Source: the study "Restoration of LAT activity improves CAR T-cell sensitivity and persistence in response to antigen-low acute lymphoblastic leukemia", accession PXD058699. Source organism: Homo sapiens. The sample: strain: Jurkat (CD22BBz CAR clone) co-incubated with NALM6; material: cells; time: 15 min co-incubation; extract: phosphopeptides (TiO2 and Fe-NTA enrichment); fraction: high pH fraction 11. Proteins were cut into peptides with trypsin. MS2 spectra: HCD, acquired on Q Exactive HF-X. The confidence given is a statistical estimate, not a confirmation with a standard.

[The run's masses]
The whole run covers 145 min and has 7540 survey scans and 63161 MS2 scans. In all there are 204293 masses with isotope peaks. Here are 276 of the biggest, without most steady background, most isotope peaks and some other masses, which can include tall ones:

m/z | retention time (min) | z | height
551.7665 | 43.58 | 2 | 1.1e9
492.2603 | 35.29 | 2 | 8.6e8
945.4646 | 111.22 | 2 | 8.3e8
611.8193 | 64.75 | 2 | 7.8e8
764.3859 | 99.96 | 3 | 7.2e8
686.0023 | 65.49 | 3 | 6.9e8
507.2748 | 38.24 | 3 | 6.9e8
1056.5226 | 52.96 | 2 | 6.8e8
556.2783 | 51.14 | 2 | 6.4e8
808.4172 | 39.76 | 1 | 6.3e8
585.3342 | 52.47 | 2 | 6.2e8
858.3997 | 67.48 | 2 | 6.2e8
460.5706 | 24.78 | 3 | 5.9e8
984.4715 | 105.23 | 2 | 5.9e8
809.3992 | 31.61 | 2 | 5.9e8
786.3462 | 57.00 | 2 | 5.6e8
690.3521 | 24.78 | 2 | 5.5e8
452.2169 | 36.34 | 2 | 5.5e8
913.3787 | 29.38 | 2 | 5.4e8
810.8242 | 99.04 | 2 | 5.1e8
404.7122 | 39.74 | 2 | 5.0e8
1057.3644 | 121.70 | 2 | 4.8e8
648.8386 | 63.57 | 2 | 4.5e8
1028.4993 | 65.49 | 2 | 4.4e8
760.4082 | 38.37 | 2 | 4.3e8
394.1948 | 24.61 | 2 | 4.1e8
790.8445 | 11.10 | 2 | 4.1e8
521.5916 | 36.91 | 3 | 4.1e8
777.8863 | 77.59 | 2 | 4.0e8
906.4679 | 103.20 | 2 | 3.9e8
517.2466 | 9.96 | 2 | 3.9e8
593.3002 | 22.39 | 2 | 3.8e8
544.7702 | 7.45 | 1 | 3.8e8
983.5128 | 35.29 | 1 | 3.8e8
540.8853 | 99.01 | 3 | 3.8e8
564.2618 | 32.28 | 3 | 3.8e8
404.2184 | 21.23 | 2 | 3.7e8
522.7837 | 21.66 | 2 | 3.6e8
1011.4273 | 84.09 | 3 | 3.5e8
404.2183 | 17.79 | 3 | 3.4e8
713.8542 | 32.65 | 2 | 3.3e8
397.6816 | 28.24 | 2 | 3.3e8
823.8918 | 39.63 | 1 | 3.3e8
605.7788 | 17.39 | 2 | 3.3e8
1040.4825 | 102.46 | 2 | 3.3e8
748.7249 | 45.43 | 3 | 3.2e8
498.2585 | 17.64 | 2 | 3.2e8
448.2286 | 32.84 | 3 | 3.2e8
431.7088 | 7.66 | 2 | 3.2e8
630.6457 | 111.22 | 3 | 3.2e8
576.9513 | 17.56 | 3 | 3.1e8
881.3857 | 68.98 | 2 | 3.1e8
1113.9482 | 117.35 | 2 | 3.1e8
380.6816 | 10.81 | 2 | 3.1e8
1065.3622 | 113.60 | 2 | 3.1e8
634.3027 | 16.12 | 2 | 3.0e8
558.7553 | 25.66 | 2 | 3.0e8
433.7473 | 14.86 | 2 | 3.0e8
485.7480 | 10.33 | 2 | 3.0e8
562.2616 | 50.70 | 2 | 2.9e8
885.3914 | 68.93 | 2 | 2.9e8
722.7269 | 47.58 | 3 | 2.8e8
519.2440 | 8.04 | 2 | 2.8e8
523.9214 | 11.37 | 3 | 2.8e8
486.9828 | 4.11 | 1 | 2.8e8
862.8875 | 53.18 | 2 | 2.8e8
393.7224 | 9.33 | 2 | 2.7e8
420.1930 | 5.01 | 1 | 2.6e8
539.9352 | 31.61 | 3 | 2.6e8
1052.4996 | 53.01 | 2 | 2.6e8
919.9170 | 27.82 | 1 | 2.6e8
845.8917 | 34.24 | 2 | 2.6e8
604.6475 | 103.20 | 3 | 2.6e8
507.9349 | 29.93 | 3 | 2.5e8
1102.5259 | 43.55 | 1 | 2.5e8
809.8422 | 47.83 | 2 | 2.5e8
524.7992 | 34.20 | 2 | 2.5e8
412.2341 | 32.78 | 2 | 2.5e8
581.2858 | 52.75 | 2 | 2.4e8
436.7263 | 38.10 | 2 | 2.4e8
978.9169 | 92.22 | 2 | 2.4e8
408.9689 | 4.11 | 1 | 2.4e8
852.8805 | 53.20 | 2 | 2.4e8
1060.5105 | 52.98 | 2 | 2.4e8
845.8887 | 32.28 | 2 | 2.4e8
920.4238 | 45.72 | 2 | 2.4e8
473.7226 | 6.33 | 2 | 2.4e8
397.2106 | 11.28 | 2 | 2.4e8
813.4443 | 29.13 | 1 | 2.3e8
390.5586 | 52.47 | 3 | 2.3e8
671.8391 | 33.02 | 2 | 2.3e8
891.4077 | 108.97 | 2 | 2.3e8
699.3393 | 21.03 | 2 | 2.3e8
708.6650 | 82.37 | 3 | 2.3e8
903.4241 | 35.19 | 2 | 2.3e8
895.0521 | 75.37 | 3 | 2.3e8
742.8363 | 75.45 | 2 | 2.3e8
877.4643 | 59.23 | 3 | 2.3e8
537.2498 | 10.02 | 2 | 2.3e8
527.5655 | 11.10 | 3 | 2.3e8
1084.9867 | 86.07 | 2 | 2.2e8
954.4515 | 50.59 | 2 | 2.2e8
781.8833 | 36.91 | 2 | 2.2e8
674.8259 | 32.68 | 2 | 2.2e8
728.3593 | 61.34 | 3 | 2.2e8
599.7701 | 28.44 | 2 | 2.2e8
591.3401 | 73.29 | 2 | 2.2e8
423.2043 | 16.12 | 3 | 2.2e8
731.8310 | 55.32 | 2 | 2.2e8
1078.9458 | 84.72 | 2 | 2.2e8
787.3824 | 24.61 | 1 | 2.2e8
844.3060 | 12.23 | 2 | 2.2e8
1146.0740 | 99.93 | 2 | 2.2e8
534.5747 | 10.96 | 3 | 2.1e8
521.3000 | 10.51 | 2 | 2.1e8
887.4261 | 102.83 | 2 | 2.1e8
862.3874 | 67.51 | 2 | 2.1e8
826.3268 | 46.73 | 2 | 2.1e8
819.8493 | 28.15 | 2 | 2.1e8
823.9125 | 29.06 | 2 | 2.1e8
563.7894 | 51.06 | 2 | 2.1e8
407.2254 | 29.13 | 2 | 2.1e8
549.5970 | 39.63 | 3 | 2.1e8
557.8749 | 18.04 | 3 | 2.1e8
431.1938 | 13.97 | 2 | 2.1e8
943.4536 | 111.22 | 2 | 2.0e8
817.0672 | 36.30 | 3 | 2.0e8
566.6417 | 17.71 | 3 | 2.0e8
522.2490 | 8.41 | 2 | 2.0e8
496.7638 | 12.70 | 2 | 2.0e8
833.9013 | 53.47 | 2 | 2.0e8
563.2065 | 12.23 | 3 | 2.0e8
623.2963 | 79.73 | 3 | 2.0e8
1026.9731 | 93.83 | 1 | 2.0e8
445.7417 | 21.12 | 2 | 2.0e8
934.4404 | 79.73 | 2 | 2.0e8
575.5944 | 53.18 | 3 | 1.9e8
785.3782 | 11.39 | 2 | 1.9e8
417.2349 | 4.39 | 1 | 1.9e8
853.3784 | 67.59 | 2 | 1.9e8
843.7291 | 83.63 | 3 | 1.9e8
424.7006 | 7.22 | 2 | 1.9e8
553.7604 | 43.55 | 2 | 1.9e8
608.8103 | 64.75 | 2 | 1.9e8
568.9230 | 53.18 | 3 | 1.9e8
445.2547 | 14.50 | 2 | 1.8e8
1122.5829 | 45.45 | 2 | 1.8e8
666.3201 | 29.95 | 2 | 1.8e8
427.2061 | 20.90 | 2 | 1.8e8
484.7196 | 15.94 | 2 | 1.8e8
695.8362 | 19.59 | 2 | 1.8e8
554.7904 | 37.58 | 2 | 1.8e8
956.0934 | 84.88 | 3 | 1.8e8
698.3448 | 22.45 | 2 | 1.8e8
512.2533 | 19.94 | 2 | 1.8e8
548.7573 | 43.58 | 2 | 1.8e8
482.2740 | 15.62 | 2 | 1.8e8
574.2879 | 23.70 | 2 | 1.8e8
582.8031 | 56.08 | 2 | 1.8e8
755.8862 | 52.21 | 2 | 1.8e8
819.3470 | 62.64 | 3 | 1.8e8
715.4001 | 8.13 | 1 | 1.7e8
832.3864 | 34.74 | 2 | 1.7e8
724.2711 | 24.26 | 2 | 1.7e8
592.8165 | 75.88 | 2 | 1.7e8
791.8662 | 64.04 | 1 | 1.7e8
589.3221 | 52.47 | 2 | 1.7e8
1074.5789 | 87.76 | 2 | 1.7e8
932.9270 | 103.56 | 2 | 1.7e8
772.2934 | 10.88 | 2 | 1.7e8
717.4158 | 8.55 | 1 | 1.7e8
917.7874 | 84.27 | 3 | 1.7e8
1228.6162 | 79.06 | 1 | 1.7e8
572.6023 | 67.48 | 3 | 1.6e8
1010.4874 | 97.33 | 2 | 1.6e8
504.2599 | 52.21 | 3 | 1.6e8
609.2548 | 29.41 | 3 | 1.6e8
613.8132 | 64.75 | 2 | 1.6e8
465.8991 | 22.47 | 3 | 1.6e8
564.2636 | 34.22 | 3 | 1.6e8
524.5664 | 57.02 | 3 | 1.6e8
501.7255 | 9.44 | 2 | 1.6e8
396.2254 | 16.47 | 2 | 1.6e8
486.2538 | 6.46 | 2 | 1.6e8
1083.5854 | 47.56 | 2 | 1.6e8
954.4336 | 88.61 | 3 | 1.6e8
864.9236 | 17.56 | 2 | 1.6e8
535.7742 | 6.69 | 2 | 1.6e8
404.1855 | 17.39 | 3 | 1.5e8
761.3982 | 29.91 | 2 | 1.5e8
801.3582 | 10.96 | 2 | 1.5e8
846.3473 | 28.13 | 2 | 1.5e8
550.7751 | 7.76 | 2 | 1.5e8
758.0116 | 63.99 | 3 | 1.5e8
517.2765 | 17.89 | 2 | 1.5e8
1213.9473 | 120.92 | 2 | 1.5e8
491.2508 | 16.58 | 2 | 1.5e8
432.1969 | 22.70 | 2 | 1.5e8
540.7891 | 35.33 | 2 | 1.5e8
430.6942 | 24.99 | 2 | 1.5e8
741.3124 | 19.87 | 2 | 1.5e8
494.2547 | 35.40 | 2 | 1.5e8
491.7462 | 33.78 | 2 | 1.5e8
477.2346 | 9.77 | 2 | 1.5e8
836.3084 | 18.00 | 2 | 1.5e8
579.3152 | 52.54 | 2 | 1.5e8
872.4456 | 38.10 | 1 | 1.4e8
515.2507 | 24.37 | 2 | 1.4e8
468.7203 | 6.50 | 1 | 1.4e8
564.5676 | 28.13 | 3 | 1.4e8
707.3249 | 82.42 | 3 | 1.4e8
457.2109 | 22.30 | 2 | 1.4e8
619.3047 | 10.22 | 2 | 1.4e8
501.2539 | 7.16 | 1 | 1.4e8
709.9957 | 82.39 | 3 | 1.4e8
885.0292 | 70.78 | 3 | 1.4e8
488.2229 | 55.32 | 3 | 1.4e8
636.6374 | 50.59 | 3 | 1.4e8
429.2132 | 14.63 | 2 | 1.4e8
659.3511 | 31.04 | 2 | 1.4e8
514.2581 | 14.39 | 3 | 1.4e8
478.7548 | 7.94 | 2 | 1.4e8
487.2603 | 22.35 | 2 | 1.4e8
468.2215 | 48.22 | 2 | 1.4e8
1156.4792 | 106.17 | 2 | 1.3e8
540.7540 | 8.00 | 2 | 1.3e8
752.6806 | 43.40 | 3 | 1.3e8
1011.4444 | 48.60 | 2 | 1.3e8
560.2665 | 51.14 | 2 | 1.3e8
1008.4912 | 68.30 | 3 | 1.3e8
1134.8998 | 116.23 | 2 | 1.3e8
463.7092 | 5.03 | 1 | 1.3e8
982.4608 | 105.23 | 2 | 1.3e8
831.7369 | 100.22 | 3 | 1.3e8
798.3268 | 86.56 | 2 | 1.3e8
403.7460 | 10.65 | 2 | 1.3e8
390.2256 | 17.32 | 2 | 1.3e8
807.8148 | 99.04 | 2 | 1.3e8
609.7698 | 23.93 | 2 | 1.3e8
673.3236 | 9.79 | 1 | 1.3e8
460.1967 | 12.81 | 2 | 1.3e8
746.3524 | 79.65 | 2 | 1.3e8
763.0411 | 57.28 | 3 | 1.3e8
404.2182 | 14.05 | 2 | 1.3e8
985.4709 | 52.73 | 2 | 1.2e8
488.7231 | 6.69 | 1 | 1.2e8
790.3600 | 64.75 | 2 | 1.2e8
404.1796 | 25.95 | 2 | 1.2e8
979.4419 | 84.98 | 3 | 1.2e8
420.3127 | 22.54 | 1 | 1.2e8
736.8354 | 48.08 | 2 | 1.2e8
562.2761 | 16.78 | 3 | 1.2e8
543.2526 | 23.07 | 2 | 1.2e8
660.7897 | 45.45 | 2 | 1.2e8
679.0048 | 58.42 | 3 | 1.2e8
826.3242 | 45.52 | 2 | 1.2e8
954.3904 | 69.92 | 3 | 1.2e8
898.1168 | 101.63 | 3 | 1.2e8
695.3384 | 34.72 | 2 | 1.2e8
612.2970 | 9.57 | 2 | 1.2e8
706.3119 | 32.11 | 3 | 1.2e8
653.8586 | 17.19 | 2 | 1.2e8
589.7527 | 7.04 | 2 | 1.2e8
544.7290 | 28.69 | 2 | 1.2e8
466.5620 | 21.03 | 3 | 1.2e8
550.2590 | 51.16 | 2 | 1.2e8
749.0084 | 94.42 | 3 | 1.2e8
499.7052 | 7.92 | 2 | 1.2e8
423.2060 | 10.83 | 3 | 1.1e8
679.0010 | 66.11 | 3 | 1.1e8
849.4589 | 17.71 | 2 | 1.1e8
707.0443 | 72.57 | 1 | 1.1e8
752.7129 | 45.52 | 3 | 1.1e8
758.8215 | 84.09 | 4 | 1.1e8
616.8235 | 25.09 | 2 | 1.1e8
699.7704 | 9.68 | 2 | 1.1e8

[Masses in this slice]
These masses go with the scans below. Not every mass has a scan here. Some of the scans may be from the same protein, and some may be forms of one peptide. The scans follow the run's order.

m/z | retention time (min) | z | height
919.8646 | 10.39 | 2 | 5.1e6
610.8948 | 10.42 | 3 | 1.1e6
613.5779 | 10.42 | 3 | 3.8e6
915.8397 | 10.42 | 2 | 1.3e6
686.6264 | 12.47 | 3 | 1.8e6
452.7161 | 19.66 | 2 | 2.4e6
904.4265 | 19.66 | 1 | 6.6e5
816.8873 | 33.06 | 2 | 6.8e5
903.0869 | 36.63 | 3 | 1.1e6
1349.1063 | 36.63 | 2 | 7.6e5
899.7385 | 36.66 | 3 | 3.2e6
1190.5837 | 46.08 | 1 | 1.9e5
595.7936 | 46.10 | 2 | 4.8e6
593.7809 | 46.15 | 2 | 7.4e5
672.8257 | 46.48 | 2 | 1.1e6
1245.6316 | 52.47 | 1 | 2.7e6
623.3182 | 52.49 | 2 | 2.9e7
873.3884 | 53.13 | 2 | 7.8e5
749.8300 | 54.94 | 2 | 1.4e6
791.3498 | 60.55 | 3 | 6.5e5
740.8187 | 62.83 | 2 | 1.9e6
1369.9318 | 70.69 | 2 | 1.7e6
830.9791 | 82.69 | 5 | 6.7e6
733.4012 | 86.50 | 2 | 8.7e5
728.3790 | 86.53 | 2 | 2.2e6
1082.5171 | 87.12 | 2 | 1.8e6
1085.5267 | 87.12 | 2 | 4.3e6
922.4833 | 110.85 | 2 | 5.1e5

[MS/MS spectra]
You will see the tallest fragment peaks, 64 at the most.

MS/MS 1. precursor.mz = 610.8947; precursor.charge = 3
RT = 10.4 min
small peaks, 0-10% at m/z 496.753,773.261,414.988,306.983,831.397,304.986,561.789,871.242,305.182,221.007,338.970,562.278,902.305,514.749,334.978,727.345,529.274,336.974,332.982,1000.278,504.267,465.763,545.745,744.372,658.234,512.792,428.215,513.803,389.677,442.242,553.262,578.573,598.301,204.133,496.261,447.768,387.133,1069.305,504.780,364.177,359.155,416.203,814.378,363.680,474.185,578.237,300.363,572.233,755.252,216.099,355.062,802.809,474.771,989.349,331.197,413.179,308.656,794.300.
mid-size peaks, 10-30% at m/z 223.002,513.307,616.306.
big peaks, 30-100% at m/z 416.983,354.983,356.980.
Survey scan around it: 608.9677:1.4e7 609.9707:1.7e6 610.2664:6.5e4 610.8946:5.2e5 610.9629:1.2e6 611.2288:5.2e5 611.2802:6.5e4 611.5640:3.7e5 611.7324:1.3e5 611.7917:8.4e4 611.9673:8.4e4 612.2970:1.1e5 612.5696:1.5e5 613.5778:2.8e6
Call: KDDDS(ph)DDESQSSHTGK (confidence 0.99)
Annotated peaks: 616.306 = y6, 773.261 = b7-H3PO4, 831.397 = y8, 871.242 = b7, 305.182 = y3, 902.305 = b8-H3PO4, 727.345 = y7-NH3, 529.274 = y5, 1000.278 = b8, 744.372 = y7, 658.234 = b6-H3PO4, 442.242 = y4, 578.573 = prec-H3PO4+++ isotope, 598.301 = y6-H2O, 204.133 = y2, 387.133 = b7-H3PO4++, 1069.305 = b9-H2O, 364.177 = y7-NH3++, 359.155 = b3, 416.203 = y8++, 814.378 = y8-NH3, 363.680 = y7-H2O++, 474.185 = b4, 578.237 = prec-H3PO4+++, 802.809 = y15-H3PO4++, 308.656 = y6++

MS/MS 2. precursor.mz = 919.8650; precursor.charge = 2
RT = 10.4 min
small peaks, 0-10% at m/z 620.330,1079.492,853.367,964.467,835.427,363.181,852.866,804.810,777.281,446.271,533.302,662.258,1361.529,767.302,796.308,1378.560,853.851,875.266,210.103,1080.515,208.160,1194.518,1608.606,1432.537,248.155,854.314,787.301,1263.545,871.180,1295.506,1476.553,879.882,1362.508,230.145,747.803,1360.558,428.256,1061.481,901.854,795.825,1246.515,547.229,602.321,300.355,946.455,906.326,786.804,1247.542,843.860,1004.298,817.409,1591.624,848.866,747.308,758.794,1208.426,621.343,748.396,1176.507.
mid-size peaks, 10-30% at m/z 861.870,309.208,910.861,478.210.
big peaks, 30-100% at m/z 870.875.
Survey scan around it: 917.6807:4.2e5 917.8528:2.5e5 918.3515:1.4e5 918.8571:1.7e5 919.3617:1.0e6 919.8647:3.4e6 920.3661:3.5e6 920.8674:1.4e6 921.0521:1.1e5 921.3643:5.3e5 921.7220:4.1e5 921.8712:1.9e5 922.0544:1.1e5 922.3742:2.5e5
Call: K(+4)DDDS(ph)DDESQSSHTGK(+4) (confidence 0.99)
Annotated peaks: 870.875 = prec-H3PO4++, 309.208 = y3, 910.861 = prec-H2O++, 478.210 = b4, 620.330 = y6, 1079.492 = y10, 964.467 = y9, 835.427 = y8, 363.181 = b3, 804.810 = y15-H3PO4++, 777.281 = b7-H3PO4, 446.271 = y4, 533.302 = y5, 662.258 = b6-H3PO4, 1361.529 = y12, 767.302 = b14-H3PO4++, 1378.560 = y13-H3PO4, 875.266 = b7, 208.160 = y2, 1194.518 = y11, 1608.606 = y15-H3PO4, 1432.537 = b13-H3PO4, 248.155 = b2, 1263.545 = y12-H3PO4, 1295.506 = b12-H3PO4, 1476.553 = y13, 230.145 = b2-H2O, 428.256 = y4-H2O, 1061.481 = y10-H2O, 547.229 = b5-H3PO4, 602.321 = y6-H2O, 946.455 = y9-H2O, 906.326 = b8-H3PO4, 1004.298 = b8, 817.409 = y8-H2O, 747.308 = y14-H3PO4++, 748.396 = y7, 1176.507 = y11-H2O

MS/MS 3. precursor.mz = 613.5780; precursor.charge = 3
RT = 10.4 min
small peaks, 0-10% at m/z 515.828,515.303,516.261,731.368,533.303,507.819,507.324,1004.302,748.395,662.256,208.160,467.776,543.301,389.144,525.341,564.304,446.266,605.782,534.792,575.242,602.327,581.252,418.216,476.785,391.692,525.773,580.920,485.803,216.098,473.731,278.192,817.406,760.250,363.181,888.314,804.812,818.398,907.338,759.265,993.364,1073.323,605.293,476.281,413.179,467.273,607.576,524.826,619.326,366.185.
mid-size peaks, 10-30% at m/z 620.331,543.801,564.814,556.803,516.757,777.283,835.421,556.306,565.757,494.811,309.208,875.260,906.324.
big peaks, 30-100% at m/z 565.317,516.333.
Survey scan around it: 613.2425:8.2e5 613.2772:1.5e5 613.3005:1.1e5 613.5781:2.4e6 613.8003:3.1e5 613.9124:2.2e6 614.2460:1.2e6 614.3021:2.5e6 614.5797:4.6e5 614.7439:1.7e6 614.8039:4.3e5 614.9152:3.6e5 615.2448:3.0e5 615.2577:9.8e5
The same neutral mass as scan 2, in a different charge state and at about the same time. The peaks in common include scan 2's b8, y2, y3, y4, y5, y6, y7 and y8.
Call: K(+4)DDDS(ph)DDESQSSHTGK(+4) (confidence 0.99)
Annotated peaks: 620.331 = y6, 777.283 = b7-H3PO4, 835.421 = y8, 309.208 = y3, 875.260 = b7, 906.324 = b8-H3PO4, 731.368 = y7-NH3, 533.303 = y5, 1004.302 = b8, 748.395 = y7, 662.256 = b6-H3PO4, 208.160 = y2, 389.144 = b7-H3PO4++, 446.266 = y4, 581.252 = prec-H3PO4+++ isotope, 418.216 = y8++, 580.920 = prec-H3PO4+++, 473.731 = y9-H2O++, 817.406 = y8-H2O, 363.181 = b3, 804.812 = y15-H3PO4++, 818.398 = y8-NH3, 993.364 = b9-H3PO4, 1073.323 = b9-H2O, 413.179 = int SSHT, 607.576 = prec-H2O+++, 366.185 = y7-NH3++

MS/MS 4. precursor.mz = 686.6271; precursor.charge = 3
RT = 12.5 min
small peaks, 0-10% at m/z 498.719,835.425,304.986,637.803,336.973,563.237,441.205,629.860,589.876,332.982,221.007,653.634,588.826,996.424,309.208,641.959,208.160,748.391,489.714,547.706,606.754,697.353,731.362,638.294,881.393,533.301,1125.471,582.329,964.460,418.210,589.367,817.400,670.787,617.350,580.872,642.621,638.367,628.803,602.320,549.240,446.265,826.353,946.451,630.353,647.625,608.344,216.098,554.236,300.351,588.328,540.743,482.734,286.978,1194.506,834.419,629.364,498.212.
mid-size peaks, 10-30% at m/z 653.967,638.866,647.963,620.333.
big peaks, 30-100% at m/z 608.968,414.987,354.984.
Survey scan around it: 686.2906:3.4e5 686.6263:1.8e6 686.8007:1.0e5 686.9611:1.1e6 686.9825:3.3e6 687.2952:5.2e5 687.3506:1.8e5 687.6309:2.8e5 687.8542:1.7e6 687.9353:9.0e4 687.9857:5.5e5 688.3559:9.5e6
Relative to scan 2, the neutral mass is about 219.14 Da heavier. Shared peaks include scan 2's y3, y4, y5, y6, y7, y8, y9 and y11. Moved by the same mass: scan 2's b3 to 582.329 (b5 here), b4 to 697.353 (b6 here).
Call: GR(+6)K(+4)DDDS(ph)DDESQSSHTGK(+4) (confidence 0.99)
Annotated peaks: 653.967 = prec-H3PO4+++, 620.333 = y6, 498.719 = b9-H3PO4++, 835.425 = y8, 563.237 = b10-H3PO4++, 441.205 = b8-H3PO4++, 996.424 = b9-H3PO4, 309.208 = y3, 208.160 = y2, 748.391 = y7, 547.706 = b9++, 606.754 = b11-H3PO4++, 697.353 = b6, 731.362 = y7-NH3, 881.393 = b8-H3PO4, 533.301 = y5, 1125.471 = b10-H3PO4, 582.329 = b5, 964.460 = y9, 418.210 = y8++, 817.400 = y8-H2O, 670.787 = b12-H3PO4++, 602.320 = y6-H2O, 446.265 = y4, 826.353 = b15-H3PO4++, 946.451 = y9-H2O, 482.734 = y9++, 1194.506 = y11

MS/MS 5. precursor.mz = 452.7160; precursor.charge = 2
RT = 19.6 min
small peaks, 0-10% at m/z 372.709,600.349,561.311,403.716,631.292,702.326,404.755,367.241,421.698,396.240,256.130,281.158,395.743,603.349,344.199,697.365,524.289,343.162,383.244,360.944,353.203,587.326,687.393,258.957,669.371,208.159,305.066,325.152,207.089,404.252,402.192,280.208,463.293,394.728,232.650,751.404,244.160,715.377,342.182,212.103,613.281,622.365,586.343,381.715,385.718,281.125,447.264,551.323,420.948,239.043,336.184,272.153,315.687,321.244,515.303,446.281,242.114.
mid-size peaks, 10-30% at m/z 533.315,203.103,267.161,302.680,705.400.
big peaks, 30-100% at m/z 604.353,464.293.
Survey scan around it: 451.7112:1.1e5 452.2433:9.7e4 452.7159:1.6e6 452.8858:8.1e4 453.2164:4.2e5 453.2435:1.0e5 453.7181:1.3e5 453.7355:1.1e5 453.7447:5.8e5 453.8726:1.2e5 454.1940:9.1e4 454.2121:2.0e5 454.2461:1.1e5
Call: TTAS(ph)PSVR(+6) (confidence 0.99)
Annotated peaks: 604.353 = y6-H3PO4, 464.293 = y4, 533.315 = y5-H3PO4, 203.103 = b2, 267.161 = y5-H3PO4++, 302.680 = y6-H3PO4++, 705.400 = y7-H3PO4, 631.292 = y5, 702.326 = y6, 367.241 = y3, 256.130 = b3-H2O, 343.162 = b4-H3PO4, 353.203 = y7-H3PO4++, 402.192 = y7++, 280.208 = y2, 232.650 = y4++, 613.281 = y5-H2O, 447.264 = y4-NH3, 239.043 = int AS(ph), 446.281 = y4-H2O

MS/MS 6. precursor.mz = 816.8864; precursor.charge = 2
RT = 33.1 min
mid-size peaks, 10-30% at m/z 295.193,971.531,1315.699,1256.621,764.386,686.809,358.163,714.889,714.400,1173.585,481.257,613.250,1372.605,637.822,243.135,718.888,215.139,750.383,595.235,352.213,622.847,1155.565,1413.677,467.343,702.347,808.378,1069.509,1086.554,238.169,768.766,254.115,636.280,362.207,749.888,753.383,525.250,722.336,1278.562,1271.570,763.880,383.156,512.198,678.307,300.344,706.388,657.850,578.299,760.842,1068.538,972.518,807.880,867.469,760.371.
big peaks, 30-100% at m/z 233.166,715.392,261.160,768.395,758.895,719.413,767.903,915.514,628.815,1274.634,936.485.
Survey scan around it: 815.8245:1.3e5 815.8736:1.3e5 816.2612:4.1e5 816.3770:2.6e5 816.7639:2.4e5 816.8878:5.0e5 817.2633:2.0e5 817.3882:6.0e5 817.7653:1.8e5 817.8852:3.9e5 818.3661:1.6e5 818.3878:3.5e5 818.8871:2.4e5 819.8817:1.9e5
Call: LFTSDSSTT(ph)K(+4)ENSK(+4) (confidence 0.30); or LFTSDS(ph)STTK(+4)ENSK(+4) (confidence 0.25); or LFTSDSST(ph)TK(+4)ENSK(+4) (confidence 0.25); or LFTSDSS(ph)TTK(+4)ENSK(+4) (confidence 0.20)
Annotated peaks (first sequence): 233.166 = a2, 261.160 = b2, 767.903 = prec-H3PO4++, 1274.634 = y12-H3PO4, 971.531 = y9-H3PO4, 686.809 = y12++, 1173.585 = y11-H3PO4, 481.257 = y4, 1372.605 = y12, 637.822 = y12-H3PO4++, 352.213 = y3, 808.378 = prec-NH3++, 1069.509 = y9, 1086.554 = y10-H3PO4, 238.169 = y2, 636.280 = y11++, 362.207 = b3, 1271.570 = y11, 678.307 = y12-NH3++, 807.880 = prec-H2O++

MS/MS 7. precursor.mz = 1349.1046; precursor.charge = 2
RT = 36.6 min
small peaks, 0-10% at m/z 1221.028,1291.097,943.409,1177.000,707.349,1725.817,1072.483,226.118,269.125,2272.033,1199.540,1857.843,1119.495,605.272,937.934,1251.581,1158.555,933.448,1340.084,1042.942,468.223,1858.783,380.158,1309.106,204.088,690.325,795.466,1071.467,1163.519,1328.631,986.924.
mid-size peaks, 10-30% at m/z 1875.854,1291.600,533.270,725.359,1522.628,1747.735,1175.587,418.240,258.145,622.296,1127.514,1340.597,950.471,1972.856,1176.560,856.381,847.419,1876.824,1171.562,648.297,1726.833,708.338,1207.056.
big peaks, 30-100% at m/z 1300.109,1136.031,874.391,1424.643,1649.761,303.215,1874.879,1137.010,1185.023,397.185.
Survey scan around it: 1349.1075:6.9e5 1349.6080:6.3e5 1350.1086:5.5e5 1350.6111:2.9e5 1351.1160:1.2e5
Call: SVAAPGNQPQPQPQQQS(ph)PEDDDRK (confidence 0.99)
Annotated peaks: 1300.109 = prec-H3PO4++, 1136.031 = y20-H3PO4++, 874.391 = y7, 1424.643 = y12-H3PO4, 1649.761 = y14-H3PO4, 303.215 = y2, 1874.879 = y16-H3PO4, 1185.023 = y20++, 397.185 = int PGNQ, 533.270 = y4, 725.359 = b8, 1522.628 = y12, 1747.735 = y14, 1175.587 = b12, 418.240 = y3, 258.145 = b3, 622.296 = int PGNQPQ, 1340.597 = prec-NH3++, 950.471 = b10, 1972.856 = y16, 856.381 = y7-H2O, 648.297 = y5, 708.338 = b8-NH3, 1207.056 = y22-H3PO4++, 943.409 = y8-H3PO4, 707.349 = b8-H2O, 226.118 = int QP, 269.125 = int PGN, 1199.540 = y10-H3PO4, 937.934 = y16-H3PO4++, 1158.555 = b12-NH3, 933.448 = b10-NH3, 468.223 = int NQPQ, 1071.467 = y9-H3PO4, 986.924 = y16++

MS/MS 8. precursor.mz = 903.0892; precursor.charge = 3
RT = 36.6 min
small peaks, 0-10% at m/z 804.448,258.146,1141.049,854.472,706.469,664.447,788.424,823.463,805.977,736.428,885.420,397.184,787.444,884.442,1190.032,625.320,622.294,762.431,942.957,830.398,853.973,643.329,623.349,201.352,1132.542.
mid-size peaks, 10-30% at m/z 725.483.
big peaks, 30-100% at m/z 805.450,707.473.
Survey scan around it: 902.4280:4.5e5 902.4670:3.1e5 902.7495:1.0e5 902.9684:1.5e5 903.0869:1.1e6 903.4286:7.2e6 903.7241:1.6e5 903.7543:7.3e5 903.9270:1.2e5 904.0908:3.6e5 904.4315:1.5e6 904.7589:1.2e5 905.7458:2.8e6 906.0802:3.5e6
Against scan 7, this peptide measures about 10.05 Da heavier. The peaks in common include scan 7's b3. Moved by the same mass, divided by the ion's charge: that scan's y7 to 884.442, y20++ to 1190.032.
Call: SVAAPGNQPQPQPQQQS(ph)PEDDDR(+6)K(+4) (confidence 0.60)
Annotated peaks: 258.146 = b3, 1141.049 = y20-H3PO4++, 884.442 = y7, 1190.032 = y20++, 942.957 = y16-H3PO4++, 830.398 = y14-H3PO4++

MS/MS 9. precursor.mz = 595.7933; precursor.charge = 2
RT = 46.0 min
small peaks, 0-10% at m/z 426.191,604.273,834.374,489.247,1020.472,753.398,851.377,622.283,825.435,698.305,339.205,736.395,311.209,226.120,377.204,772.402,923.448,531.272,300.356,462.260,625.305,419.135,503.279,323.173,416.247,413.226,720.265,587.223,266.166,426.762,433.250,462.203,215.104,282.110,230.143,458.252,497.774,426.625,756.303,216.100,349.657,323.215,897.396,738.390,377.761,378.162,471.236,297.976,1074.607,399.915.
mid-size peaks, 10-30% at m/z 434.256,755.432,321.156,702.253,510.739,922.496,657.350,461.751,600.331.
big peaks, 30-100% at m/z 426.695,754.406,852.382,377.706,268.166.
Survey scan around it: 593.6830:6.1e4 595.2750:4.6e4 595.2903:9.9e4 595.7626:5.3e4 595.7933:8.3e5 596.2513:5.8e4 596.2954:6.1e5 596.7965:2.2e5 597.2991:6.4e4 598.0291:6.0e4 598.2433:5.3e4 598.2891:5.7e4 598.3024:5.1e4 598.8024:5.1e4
Call: GLPAPGPS(ph)PADK(+4) (confidence 0.99)
Annotated peaks: 426.695 = y8++, 754.406 = y8-H3PO4, 852.382 = y8, 377.706 = y8-H3PO4++, 268.166 = b3, 434.256 = y4, 510.739 = y10++, 922.496 = y10-H3PO4, 657.350 = y7-H3PO4, 461.751 = y10-H3PO4++, 600.331 = y6-H3PO4, 834.374 = y8-H2O, 1020.472 = y10, 825.435 = y9-H3PO4, 698.305 = y6, 339.205 = b4, 311.209 = a4, 226.120 = int APG, 419.135 = int PGPS(ph), 503.279 = y5-H3PO4, 323.173 = int PAPG, 416.247 = y4-H2O, 413.226 = y9-H3PO4++, 587.223 = int PAPGPS(ph), 266.166 = y2, 349.657 = y6++

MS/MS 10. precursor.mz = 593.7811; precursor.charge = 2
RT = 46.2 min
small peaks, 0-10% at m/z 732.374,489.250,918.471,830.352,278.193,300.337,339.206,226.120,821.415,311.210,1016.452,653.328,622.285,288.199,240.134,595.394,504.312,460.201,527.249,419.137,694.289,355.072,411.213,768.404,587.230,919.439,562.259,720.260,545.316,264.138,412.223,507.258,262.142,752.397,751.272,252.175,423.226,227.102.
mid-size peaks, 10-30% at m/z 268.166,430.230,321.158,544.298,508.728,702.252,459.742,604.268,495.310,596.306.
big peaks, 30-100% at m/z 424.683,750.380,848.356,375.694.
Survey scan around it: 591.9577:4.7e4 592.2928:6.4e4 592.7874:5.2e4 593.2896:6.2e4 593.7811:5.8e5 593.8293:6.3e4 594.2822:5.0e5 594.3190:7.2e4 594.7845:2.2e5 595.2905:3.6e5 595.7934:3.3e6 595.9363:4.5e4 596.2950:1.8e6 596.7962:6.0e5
Relative to scan 9, this peptide measures about 4.02 Da lighter. Recurring here: scan 9's b3 and b4. Shifted by that mass, divided by the ion's charge: scan 9's y2 to 262.142, y4 to 430.230, y6 to 694.289, y8 to 848.356, y8++ to 424.683.
Call: GLPAPGPS(ph)PADK (confidence 0.99)
Annotated peaks: 424.683 = y8++, 750.380 = y8-H3PO4, 848.356 = y8, 375.694 = y8-H3PO4++, 268.166 = b3, 430.230 = y4, 508.728 = y10++, 459.742 = y10-H3PO4++, 596.306 = y6-H3PO4, 918.471 = y10-H3PO4, 830.352 = y8-H2O, 339.206 = b4, 226.120 = int APG, 821.415 = y9-H3PO4, 311.210 = a4, 1016.452 = y10, 653.328 = y7-H3PO4, 460.201 = y9++, 419.137 = int PGPS(ph), 694.289 = y6, 411.213 = y9-H3PO4++, 412.223 = y4-H2O, 262.142 = y2

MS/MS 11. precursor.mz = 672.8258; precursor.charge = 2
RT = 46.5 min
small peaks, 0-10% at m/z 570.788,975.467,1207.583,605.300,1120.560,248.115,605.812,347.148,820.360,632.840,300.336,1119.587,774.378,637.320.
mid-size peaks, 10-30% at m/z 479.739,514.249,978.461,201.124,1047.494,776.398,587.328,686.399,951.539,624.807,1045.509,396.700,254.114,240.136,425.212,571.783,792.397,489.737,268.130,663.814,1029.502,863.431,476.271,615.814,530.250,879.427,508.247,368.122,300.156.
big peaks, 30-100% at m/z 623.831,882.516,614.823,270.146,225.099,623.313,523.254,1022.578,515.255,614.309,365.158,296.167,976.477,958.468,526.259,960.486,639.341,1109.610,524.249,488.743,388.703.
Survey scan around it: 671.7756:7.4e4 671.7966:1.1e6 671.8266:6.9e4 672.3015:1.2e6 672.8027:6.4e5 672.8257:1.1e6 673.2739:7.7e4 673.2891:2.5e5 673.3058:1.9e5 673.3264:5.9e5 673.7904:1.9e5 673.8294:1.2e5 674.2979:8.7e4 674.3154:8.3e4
Call: HSAS(ph)PVVFTSAR(+6) (confidence 0.99)
Annotated peaks: 623.831 = prec-H3PO4++, 882.516 = y8, 225.099 = b2, 1022.578 = y10-H3PO4, 365.158 = b4-H3PO4, 1109.610 = y11-H3PO4, 587.328 = y5, 686.399 = y6, 951.539 = y9-H3PO4, 663.814 = prec-H2O++, 476.271 = y9-H3PO4++, 1207.583 = y11, 1120.560 = y10

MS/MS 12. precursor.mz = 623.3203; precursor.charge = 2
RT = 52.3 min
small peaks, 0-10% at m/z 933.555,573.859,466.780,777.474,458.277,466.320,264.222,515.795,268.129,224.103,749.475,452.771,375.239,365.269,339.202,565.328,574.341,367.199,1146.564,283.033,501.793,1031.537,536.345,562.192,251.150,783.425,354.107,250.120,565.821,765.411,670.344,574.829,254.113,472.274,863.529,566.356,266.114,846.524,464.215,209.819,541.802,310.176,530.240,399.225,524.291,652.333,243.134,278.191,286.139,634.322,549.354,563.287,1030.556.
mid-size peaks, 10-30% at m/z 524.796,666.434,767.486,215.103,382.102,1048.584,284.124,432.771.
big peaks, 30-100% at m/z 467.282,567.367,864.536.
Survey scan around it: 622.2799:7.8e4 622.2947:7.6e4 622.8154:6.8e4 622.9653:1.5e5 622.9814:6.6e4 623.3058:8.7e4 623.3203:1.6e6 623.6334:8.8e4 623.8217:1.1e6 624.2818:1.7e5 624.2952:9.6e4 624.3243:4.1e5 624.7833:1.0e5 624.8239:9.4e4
Call: VDS(ph)PTVTTTLK(+4) (confidence 0.99)
Annotated peaks: 467.282 = y9-H3PO4++, 567.367 = y5, 864.536 = y8, 524.796 = y10-H3PO4++, 666.434 = y6, 767.486 = y7, 215.103 = b2, 382.102 = b3, 1048.584 = y10-H3PO4, 284.124 = b3-H3PO4, 432.771 = y8++, 933.555 = y9-H3PO4, 466.320 = y4, 264.222 = y2, 749.475 = y7-H2O, 375.239 = y7-H2O++, 365.269 = y3, 1146.564 = y10, 283.033 = int DS(ph), 1031.537 = y9, 562.192 = b5-H2O, 354.107 = a3, 846.524 = y8-H2O, 399.225 = int PTVT, 549.354 = y5-H2O

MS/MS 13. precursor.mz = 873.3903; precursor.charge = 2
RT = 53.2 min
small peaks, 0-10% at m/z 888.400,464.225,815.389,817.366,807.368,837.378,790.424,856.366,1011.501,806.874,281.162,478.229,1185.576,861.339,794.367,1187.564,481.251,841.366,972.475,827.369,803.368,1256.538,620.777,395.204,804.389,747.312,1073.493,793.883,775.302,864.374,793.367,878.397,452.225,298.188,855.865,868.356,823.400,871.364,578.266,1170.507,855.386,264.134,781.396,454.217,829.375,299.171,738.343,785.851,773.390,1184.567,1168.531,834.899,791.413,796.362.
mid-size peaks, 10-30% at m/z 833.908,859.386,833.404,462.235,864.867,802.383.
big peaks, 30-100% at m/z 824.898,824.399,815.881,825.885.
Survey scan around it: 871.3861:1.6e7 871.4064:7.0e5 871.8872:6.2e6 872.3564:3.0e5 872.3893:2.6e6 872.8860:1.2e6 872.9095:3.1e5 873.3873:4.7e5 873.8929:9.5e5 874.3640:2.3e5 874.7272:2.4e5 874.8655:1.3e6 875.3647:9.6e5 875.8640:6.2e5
Call: none found

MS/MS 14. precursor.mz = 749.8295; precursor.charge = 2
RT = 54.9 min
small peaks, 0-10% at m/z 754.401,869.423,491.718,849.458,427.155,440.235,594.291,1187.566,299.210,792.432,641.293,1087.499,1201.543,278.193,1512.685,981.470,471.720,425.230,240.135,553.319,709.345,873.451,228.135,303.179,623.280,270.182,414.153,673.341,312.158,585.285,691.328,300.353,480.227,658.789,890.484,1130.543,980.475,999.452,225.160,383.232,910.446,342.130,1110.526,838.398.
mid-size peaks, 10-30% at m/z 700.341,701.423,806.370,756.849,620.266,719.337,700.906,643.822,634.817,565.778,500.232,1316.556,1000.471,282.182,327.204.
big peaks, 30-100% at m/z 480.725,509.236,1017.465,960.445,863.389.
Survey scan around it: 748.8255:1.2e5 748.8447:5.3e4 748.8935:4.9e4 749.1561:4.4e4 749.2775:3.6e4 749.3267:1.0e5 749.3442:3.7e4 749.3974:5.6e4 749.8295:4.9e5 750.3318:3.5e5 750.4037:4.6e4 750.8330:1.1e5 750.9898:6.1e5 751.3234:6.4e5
Call: not identified

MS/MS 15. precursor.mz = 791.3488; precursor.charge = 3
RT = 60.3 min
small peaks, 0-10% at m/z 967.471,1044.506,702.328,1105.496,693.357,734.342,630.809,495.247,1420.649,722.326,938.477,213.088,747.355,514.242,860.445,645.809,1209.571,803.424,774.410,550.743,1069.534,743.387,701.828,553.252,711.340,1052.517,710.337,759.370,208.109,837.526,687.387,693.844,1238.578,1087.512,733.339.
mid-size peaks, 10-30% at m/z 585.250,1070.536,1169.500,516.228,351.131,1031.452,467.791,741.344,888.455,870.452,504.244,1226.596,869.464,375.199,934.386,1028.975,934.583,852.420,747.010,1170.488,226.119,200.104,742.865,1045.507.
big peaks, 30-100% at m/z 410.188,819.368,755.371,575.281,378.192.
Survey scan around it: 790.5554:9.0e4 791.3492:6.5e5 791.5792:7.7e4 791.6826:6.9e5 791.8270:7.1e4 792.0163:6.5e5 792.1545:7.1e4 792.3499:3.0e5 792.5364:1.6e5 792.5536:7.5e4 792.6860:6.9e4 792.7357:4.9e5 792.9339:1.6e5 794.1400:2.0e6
Call: QAPPHIELSNSS(ph)PDPM(ox)AEAER (confidence 0.75); or QAPPHIELSNS(ph)SPDPM(ox)AEAER (confidence 0.10)
Annotated peaks (first sequence): 410.188 = y7++, 819.368 = y7, 755.371 = y7-CH4SO, 575.281 = y5, 378.192 = b7-H2O++, 1070.536 = b10-NH3, 516.228 = y9++, 1031.452 = y9, 504.244 = y4, 375.199 = y3, 200.104 = b2, 213.088 = int PD, 514.242 = b5-NH3, 550.743 = y10-H3PO4++, 687.387 = int PPHIEL

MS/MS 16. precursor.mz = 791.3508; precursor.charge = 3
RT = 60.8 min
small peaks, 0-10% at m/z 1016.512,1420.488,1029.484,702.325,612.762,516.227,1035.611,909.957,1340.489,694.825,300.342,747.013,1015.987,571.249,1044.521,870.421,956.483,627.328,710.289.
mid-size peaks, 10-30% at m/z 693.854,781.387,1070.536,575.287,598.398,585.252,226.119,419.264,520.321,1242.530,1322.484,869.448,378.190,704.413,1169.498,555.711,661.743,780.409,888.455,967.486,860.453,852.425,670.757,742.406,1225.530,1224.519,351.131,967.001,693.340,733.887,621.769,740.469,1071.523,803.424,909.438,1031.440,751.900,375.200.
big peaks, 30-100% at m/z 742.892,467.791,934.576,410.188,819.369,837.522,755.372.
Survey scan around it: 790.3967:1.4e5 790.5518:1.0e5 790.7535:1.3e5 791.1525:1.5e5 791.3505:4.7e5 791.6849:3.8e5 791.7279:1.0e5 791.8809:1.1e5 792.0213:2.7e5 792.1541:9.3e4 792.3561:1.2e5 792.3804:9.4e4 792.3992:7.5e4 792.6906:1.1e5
Call: QAPPHIELSNSS(ph)PDPM(ox)AEAER (confidence 0.40); or QAPPHIELSNS(ph)SPDPM(ox)AEAER (confidence 0.20)
Annotated peaks (first sequence): 410.188 = y7++, 819.369 = y7, 755.372 = y7-CH4SO, 1070.536 = b10-NH3, 575.287 = y5, 869.448 = b8-NH3, 378.190 = b7-H2O++, 1031.440 = y9, 375.200 = y3, 516.227 = y9++, 956.483 = b9-NH3, 627.328 = b6-NH3

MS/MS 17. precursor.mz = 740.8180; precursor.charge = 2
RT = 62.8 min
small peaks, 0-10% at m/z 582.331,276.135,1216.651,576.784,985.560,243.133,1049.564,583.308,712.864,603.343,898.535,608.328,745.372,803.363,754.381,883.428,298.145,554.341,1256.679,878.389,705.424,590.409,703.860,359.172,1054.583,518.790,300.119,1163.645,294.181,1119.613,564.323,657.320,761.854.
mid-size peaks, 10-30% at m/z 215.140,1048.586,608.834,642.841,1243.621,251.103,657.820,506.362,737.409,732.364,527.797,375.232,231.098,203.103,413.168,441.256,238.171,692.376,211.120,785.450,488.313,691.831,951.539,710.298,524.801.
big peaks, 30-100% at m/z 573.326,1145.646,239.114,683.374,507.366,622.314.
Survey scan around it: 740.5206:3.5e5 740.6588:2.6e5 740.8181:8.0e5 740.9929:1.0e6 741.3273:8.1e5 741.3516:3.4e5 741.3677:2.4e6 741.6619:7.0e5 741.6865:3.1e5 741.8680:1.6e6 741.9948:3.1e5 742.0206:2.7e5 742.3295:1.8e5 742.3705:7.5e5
Call: TES(ph)SLS(ph)LDIHSK(+4) (confidence 0.80); or TESS(ph)LS(ph)LDIHSK(+4) (confidence 0.05)
Annotated peaks (first sequence): 375.232 = y3, 231.098 = b2, 203.103 = a2, 238.171 = y2, 785.450 = y7-H3PO4, 488.313 = y4, 691.831 = prec-H3PO4++, 576.784 = y10-H3PO4++, 985.560 = y9-H3PO4, 603.343 = y5, 898.535 = y8-H3PO4, 883.428 = y7, 300.119 = b3-H3PO4

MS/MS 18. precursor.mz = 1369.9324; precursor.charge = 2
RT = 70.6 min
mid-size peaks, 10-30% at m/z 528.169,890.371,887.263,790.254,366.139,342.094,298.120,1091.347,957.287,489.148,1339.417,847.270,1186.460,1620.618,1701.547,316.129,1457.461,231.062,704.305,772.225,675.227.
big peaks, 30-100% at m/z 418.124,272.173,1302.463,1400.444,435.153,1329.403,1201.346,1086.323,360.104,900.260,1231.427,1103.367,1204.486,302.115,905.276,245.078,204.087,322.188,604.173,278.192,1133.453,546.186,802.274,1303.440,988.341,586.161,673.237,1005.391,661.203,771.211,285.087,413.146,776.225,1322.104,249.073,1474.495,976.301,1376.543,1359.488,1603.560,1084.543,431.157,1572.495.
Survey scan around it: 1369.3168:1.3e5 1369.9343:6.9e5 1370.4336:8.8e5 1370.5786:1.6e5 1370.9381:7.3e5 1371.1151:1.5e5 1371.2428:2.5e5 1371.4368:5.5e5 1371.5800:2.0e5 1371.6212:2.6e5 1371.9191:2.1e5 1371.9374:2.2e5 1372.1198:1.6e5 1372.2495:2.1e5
Call: AIHS(ph)S(ph)DEGEDQAGDEDEDDEWDD (confidence 0.99)
Annotated peaks: 1302.463 = b12-H3PO4, 1400.444 = b12, 435.153 = y3, 1329.403 = b11, 1201.346 = b10, 1086.323 = b9, 360.104 = int DED, 900.260 = b7, 1231.427 = b11-H3PO4, 1103.367 = b10-H3PO4, 302.115 = int WD, 905.276 = y7-H2O, 245.078 = int DE, 322.188 = b3, 546.186 = y4-H2O, 802.274 = b7-H3PO4, 988.341 = b9-H3PO4, 673.237 = b6-H3PO4, 661.203 = y5-H2O, 771.211 = b6, 413.146 = int DEW-H2O, 249.073 = y2, 1474.495 = b14-H3PO4, 1359.488 = b13-H3PO4, 1603.560 = b15-H3PO4, 431.157 = int DEW, 1572.495 = b14, 342.094 = int DED-H2O, 298.120 = int EW-H2O, 957.287 = b8, 489.148 = int DEDE, 1339.417 = y11, 1701.547 = b15, 316.129 = int EW, 1457.461 = b13, 231.062 = y2-H2O

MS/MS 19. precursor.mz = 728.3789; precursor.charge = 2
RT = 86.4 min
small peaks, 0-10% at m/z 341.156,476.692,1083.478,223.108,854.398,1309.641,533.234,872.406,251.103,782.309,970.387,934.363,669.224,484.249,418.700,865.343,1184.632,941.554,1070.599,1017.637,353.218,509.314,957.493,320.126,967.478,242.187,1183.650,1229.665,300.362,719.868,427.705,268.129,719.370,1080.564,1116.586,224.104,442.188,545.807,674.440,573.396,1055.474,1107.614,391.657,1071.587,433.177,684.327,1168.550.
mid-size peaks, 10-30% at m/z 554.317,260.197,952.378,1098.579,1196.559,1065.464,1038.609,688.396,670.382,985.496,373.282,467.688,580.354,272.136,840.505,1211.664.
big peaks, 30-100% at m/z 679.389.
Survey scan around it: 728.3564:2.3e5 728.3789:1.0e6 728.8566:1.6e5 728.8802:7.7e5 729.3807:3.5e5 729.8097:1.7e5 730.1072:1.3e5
Call: RDS(ph)TEITSILLK (confidence 0.95)
Annotated peaks: 679.389 = prec-H3PO4++, 260.197 = y2, 952.378 = b8-H2O, 1098.579 = b10-H3PO4, 1196.559 = b10, 1065.464 = b9-H2O, 985.496 = b9-H3PO4, 373.282 = y3, 272.136 = b2, 1211.664 = b11-H3PO4, 341.156 = b3-H3PO4, 476.692 = b8-H2O++, 1083.478 = b9, 1309.641 = b11, 533.234 = b9-H2O++, 872.406 = b8-H3PO4, 782.309 = b6, 970.387 = b8, 669.224 = b5, 865.343 = b7-H2O, 1184.632 = y10, 509.314 = y9++, 242.187 = y2-H2O, 719.868 = prec-NH3++, 719.370 = prec-H2O++, 442.188 = b7++, 674.440 = y6, 573.396 = y5, 1055.474 = a9, 391.657 = b6++, 433.177 = b7-H2O++, 684.327 = b6-H3PO4

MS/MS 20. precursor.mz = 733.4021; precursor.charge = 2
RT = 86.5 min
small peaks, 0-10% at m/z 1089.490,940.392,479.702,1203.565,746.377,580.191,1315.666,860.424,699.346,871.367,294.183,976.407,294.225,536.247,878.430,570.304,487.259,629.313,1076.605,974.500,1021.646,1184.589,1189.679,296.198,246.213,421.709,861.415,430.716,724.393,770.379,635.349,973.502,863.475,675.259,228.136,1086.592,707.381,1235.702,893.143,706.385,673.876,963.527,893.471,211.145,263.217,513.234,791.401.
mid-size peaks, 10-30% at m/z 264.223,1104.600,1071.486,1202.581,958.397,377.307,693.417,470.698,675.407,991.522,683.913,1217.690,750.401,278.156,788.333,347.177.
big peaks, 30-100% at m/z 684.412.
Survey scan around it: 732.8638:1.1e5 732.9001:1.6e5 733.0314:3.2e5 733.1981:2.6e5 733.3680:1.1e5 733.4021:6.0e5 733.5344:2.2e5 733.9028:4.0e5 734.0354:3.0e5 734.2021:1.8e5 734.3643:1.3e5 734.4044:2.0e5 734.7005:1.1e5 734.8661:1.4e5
Call: R(+6)DS(ph)TEITSILLK(+4) (confidence 0.98)
Annotated peaks: 684.412 = prec-H3PO4++, 264.223 = y2, 1104.600 = b10-H3PO4, 1071.486 = b9-H2O, 1202.581 = b10, 958.397 = b8-H2O, 377.307 = y3, 991.522 = b9-H3PO4, 1217.690 = b11-H3PO4, 278.156 = b2, 788.333 = b6, 347.177 = b3-H3PO4, 1089.490 = b9, 479.702 = b8-H2O++, 1315.666 = b11, 871.367 = b7-H2O, 976.407 = b8, 536.247 = b9-H2O++, 878.430 = b8-H3PO4, 1021.646 = y9, 246.213 = y2-H2O, 724.393 = prec-H2O++, 791.401 = b7-H3PO4

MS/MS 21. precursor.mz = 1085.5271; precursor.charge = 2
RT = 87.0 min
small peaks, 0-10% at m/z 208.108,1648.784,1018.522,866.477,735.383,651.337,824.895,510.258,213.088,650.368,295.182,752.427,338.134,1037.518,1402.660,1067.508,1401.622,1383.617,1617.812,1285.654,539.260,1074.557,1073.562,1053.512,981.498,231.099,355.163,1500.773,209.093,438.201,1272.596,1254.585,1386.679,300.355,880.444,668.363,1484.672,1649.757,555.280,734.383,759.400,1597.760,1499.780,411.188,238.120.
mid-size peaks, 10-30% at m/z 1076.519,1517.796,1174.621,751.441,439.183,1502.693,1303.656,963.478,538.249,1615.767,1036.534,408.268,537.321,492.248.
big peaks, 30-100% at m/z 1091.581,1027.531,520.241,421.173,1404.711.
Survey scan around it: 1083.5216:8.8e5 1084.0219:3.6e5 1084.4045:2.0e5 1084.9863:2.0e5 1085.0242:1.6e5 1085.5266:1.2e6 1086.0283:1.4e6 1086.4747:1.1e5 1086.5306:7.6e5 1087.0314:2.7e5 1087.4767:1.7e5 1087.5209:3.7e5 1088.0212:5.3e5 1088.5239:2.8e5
Call: QPETVLTET(ph)PQDTIELNR(+6) (confidence 0.99)
Annotated peaks: 1091.581 = y9, 1404.711 = y12-H3PO4, 1076.519 = prec-H2O++, 1517.796 = y13-H3PO4, 1174.621 = y10-H3PO4, 751.441 = y6, 439.183 = b4-NH3, 1502.693 = y12, 1303.656 = y11-H3PO4, 538.249 = b5-NH3, 1615.767 = y13, 1036.534 = prec-H3PO4++, 408.268 = y3, 208.108 = b2-H2O, 866.477 = y7, 651.337 = b6-NH3, 213.088 = int ET-H2O, 295.182 = y2, 338.134 = b3-NH3, 1383.617 = y11-H2O, 1074.557 = y9-NH3, 1073.562 = y9-H2O, 981.498 = b9-H3PO4, 231.099 = int ET, 355.163 = b3, 209.093 = b2-NH3, 438.201 = b4-H2O, 1272.596 = y10, 1254.585 = y10-H2O, 880.444 = b8-H2O, 668.363 = b6, 1484.672 = y12-H2O, 555.280 = b5, 759.400 = y13-H3PO4++, 1597.760 = y13-H2O

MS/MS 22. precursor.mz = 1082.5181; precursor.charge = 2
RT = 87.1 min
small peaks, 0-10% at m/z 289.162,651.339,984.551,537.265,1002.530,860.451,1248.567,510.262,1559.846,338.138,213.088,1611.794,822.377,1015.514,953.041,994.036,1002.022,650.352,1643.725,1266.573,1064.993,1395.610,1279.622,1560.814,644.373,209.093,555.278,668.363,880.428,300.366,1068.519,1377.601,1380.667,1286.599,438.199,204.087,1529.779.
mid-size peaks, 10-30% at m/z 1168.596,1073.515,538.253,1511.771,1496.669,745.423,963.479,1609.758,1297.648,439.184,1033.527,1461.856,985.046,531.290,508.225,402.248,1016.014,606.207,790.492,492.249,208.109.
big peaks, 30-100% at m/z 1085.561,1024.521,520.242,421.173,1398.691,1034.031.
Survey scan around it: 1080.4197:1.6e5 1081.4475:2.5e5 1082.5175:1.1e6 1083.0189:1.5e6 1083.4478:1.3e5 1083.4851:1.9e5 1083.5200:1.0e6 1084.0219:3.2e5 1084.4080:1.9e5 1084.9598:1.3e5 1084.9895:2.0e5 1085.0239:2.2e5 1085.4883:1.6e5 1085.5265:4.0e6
Relative to scan 21, this peptide measures about 6.02 Da lighter. The peaks in common include scan 21's b5 and b6. Moved by the same mass: scan 21's y2 to 289.162, y3 to 402.248, y6 to 745.423, y7 to 860.451, y9 to 1085.561.
Call: QPETVLTET(ph)PQDTIELNR (confidence 0.99)
Annotated peaks: 1085.561 = y9, 1398.691 = y12-H3PO4, 1034.031 = prec-H3PO4++ isotope, 1168.596 = y10-H3PO4, 1073.515 = prec-H2O++, 538.253 = b5-NH3, 1511.771 = y13-H3PO4, 1496.669 = y12, 745.423 = y6, 1609.758 = y13, 1297.648 = y11-H3PO4, 439.184 = b4-NH3, 1033.527 = prec-H3PO4++, 531.290 = y4, 402.248 = y3, 208.109 = b2-H2O, 289.162 = y2, 651.339 = b6-NH3, 537.265 = b5-H2O, 860.451 = y7, 1248.567 = y10-H2O, 338.138 = b3-NH3, 650.352 = b6-H2O, 1266.573 = y10, 1395.610 = y11, 644.373 = y5, 209.093 = b2-NH3, 555.278 = b5, 668.363 = b6, 1377.601 = y11-H2O, 438.199 = b4-H2O

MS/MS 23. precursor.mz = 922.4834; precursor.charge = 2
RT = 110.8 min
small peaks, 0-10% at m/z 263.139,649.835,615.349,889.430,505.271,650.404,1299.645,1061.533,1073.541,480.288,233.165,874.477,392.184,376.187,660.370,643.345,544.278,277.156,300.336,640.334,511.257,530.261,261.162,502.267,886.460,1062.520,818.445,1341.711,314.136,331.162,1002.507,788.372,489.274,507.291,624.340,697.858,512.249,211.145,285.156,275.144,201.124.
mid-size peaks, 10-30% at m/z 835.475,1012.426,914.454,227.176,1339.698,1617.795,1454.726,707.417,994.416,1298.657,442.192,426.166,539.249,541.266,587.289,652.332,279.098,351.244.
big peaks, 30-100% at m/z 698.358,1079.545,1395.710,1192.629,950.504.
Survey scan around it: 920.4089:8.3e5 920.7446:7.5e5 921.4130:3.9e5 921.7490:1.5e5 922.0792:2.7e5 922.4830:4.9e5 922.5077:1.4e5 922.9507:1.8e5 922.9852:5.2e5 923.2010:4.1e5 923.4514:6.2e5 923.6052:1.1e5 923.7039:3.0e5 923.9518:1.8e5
Call: LIYDFIEDQGGLEAVR(+6) (confidence 0.99)
Annotated peaks: 1079.545 = y10, 1192.629 = y11, 950.504 = y9, 835.475 = y8, 227.176 = b2, 1339.698 = y12, 1617.795 = y14, 1454.726 = y13, 707.417 = y7, 426.166 = int YDF, 539.249 = int IYDF, 652.332 = b5, 351.244 = y3, 505.271 = b4, 1061.533 = y10-H2O, 480.288 = y4, 392.184 = int IYD, 376.187 = int DFI, 1062.520 = y10-NH3, 818.445 = y8-NH3, 624.340 = a5

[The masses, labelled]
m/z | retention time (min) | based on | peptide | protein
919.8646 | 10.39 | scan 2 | K(+4)DDDS(ph)DDESQSSHTGK(+4) | UFL1
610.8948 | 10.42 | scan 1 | KDDDS(ph)DDESQSSHTGK | UFL1
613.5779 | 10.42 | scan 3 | K(+4)DDDS(ph)DDESQSSHTGK(+4) | UFL1
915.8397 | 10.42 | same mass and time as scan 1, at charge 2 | KDDDS(ph)DDESQSSHTGK | UFL1
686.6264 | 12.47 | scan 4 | GR(+6)K(+4)DDDS(ph)DDESQSSHTGK(+4) | UFL1
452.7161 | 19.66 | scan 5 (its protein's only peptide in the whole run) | TTAS(ph)PSVR(+6) | RABGAP1 (rests on one peptide)
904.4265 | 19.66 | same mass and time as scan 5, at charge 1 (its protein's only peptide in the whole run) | TTAS(ph)PSVR(+6) | RABGAP1 (rests on one peptide)
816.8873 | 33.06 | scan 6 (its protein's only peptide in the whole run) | LFTSDSSTT(ph)K(+4)ENSK(+4) (site uncertain) | CDC27 (rests on one peptide)
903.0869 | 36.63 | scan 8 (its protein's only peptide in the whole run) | SVAAPGNQPQPQPQQQS(ph)PEDDDR(+6)K(+4) (uncertain) | BATF3, if the peptide is right (rests on one peptide)
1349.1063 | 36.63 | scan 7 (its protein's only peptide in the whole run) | SVAAPGNQPQPQPQQQS(ph)PEDDDRK | BATF3 (rests on one peptide)
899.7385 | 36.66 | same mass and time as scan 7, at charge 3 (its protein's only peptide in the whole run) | SVAAPGNQPQPQPQQQS(ph)PEDDDRK | BATF3 (rests on one peptide)
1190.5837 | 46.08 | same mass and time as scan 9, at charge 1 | GLPAPGPS(ph)PADK(+4) | WAS
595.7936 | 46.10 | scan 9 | GLPAPGPS(ph)PADK(+4) | WAS
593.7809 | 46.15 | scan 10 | GLPAPGPS(ph)PADK | WAS
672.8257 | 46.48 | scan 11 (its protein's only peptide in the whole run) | HSAS(ph)PVVFTSAR(+6) | SIPA1L1 (rests on one peptide)
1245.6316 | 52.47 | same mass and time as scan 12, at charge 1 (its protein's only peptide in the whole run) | VDS(ph)PTVTTTLK(+4) | KLC1 (or a close relative) (rests on one peptide)
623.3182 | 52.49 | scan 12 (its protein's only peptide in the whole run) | VDS(ph)PTVTTTLK(+4) | KLC1 (or a close relative) (rests on one peptide)
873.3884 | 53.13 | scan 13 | unassigned | -
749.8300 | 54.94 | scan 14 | unassigned | -
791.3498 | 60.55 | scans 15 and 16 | QAPPHIELSNSS(ph)PDPM(ox)AEAER (site uncertain) | PALM2AKAP2
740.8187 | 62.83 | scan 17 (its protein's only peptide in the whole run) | TES(ph)SLS(ph)LDIHSK(+4) (site uncertain) | SIPA1L1 (rests on one peptide)
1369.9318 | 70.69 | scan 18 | AIHS(ph)S(ph)DEGEDQAGDEDEDDEWDD | WAS
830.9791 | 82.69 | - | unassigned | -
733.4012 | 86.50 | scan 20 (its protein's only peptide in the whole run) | R(+6)DS(ph)TEITSILLK(+4) | HACE1 (rests on one peptide)
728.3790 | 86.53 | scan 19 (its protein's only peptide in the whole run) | RDS(ph)TEITSILLK | HACE1 (rests on one peptide)
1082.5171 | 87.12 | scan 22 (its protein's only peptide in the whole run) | QPETVLTET(ph)PQDTIELNR | CDC27 (rests on one peptide)
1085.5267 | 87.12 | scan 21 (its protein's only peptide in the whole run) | QPETVLTET(ph)PQDTIELNR(+6) | CDC27 (rests on one peptide)
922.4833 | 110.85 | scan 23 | LIYDFIEDQGGLEAVR(+6) | WAS

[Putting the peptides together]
- Scans 1, 2, 3 and 4: 2 peptides of E3 UFM1-protein ligase 1 (UFL1, O94874). These scans cover residues 452-469 of its 794 residues.
- Scans 6, 21 and 22: 2 peptides of Cell division cycle protein 27 homolog (CDC27, P30260). These scans cover residues 197-214 and 381-394 of its 824 residues.
- Scans 9, 10, 18 and 23: 3 peptides of Actin nucleation-promoting factor WAS (WAS, P42768). These scans cover residues 214-225, 289-304 and 480-502 of its 502 residues.
- Scans 11 and 17: 2 peptides of Signal-induced proliferation-associated 1-like protein 1 (SIPA1L1, O43166). These scans cover residues 1388-1399 and 1430-1441 of its 1804 residues.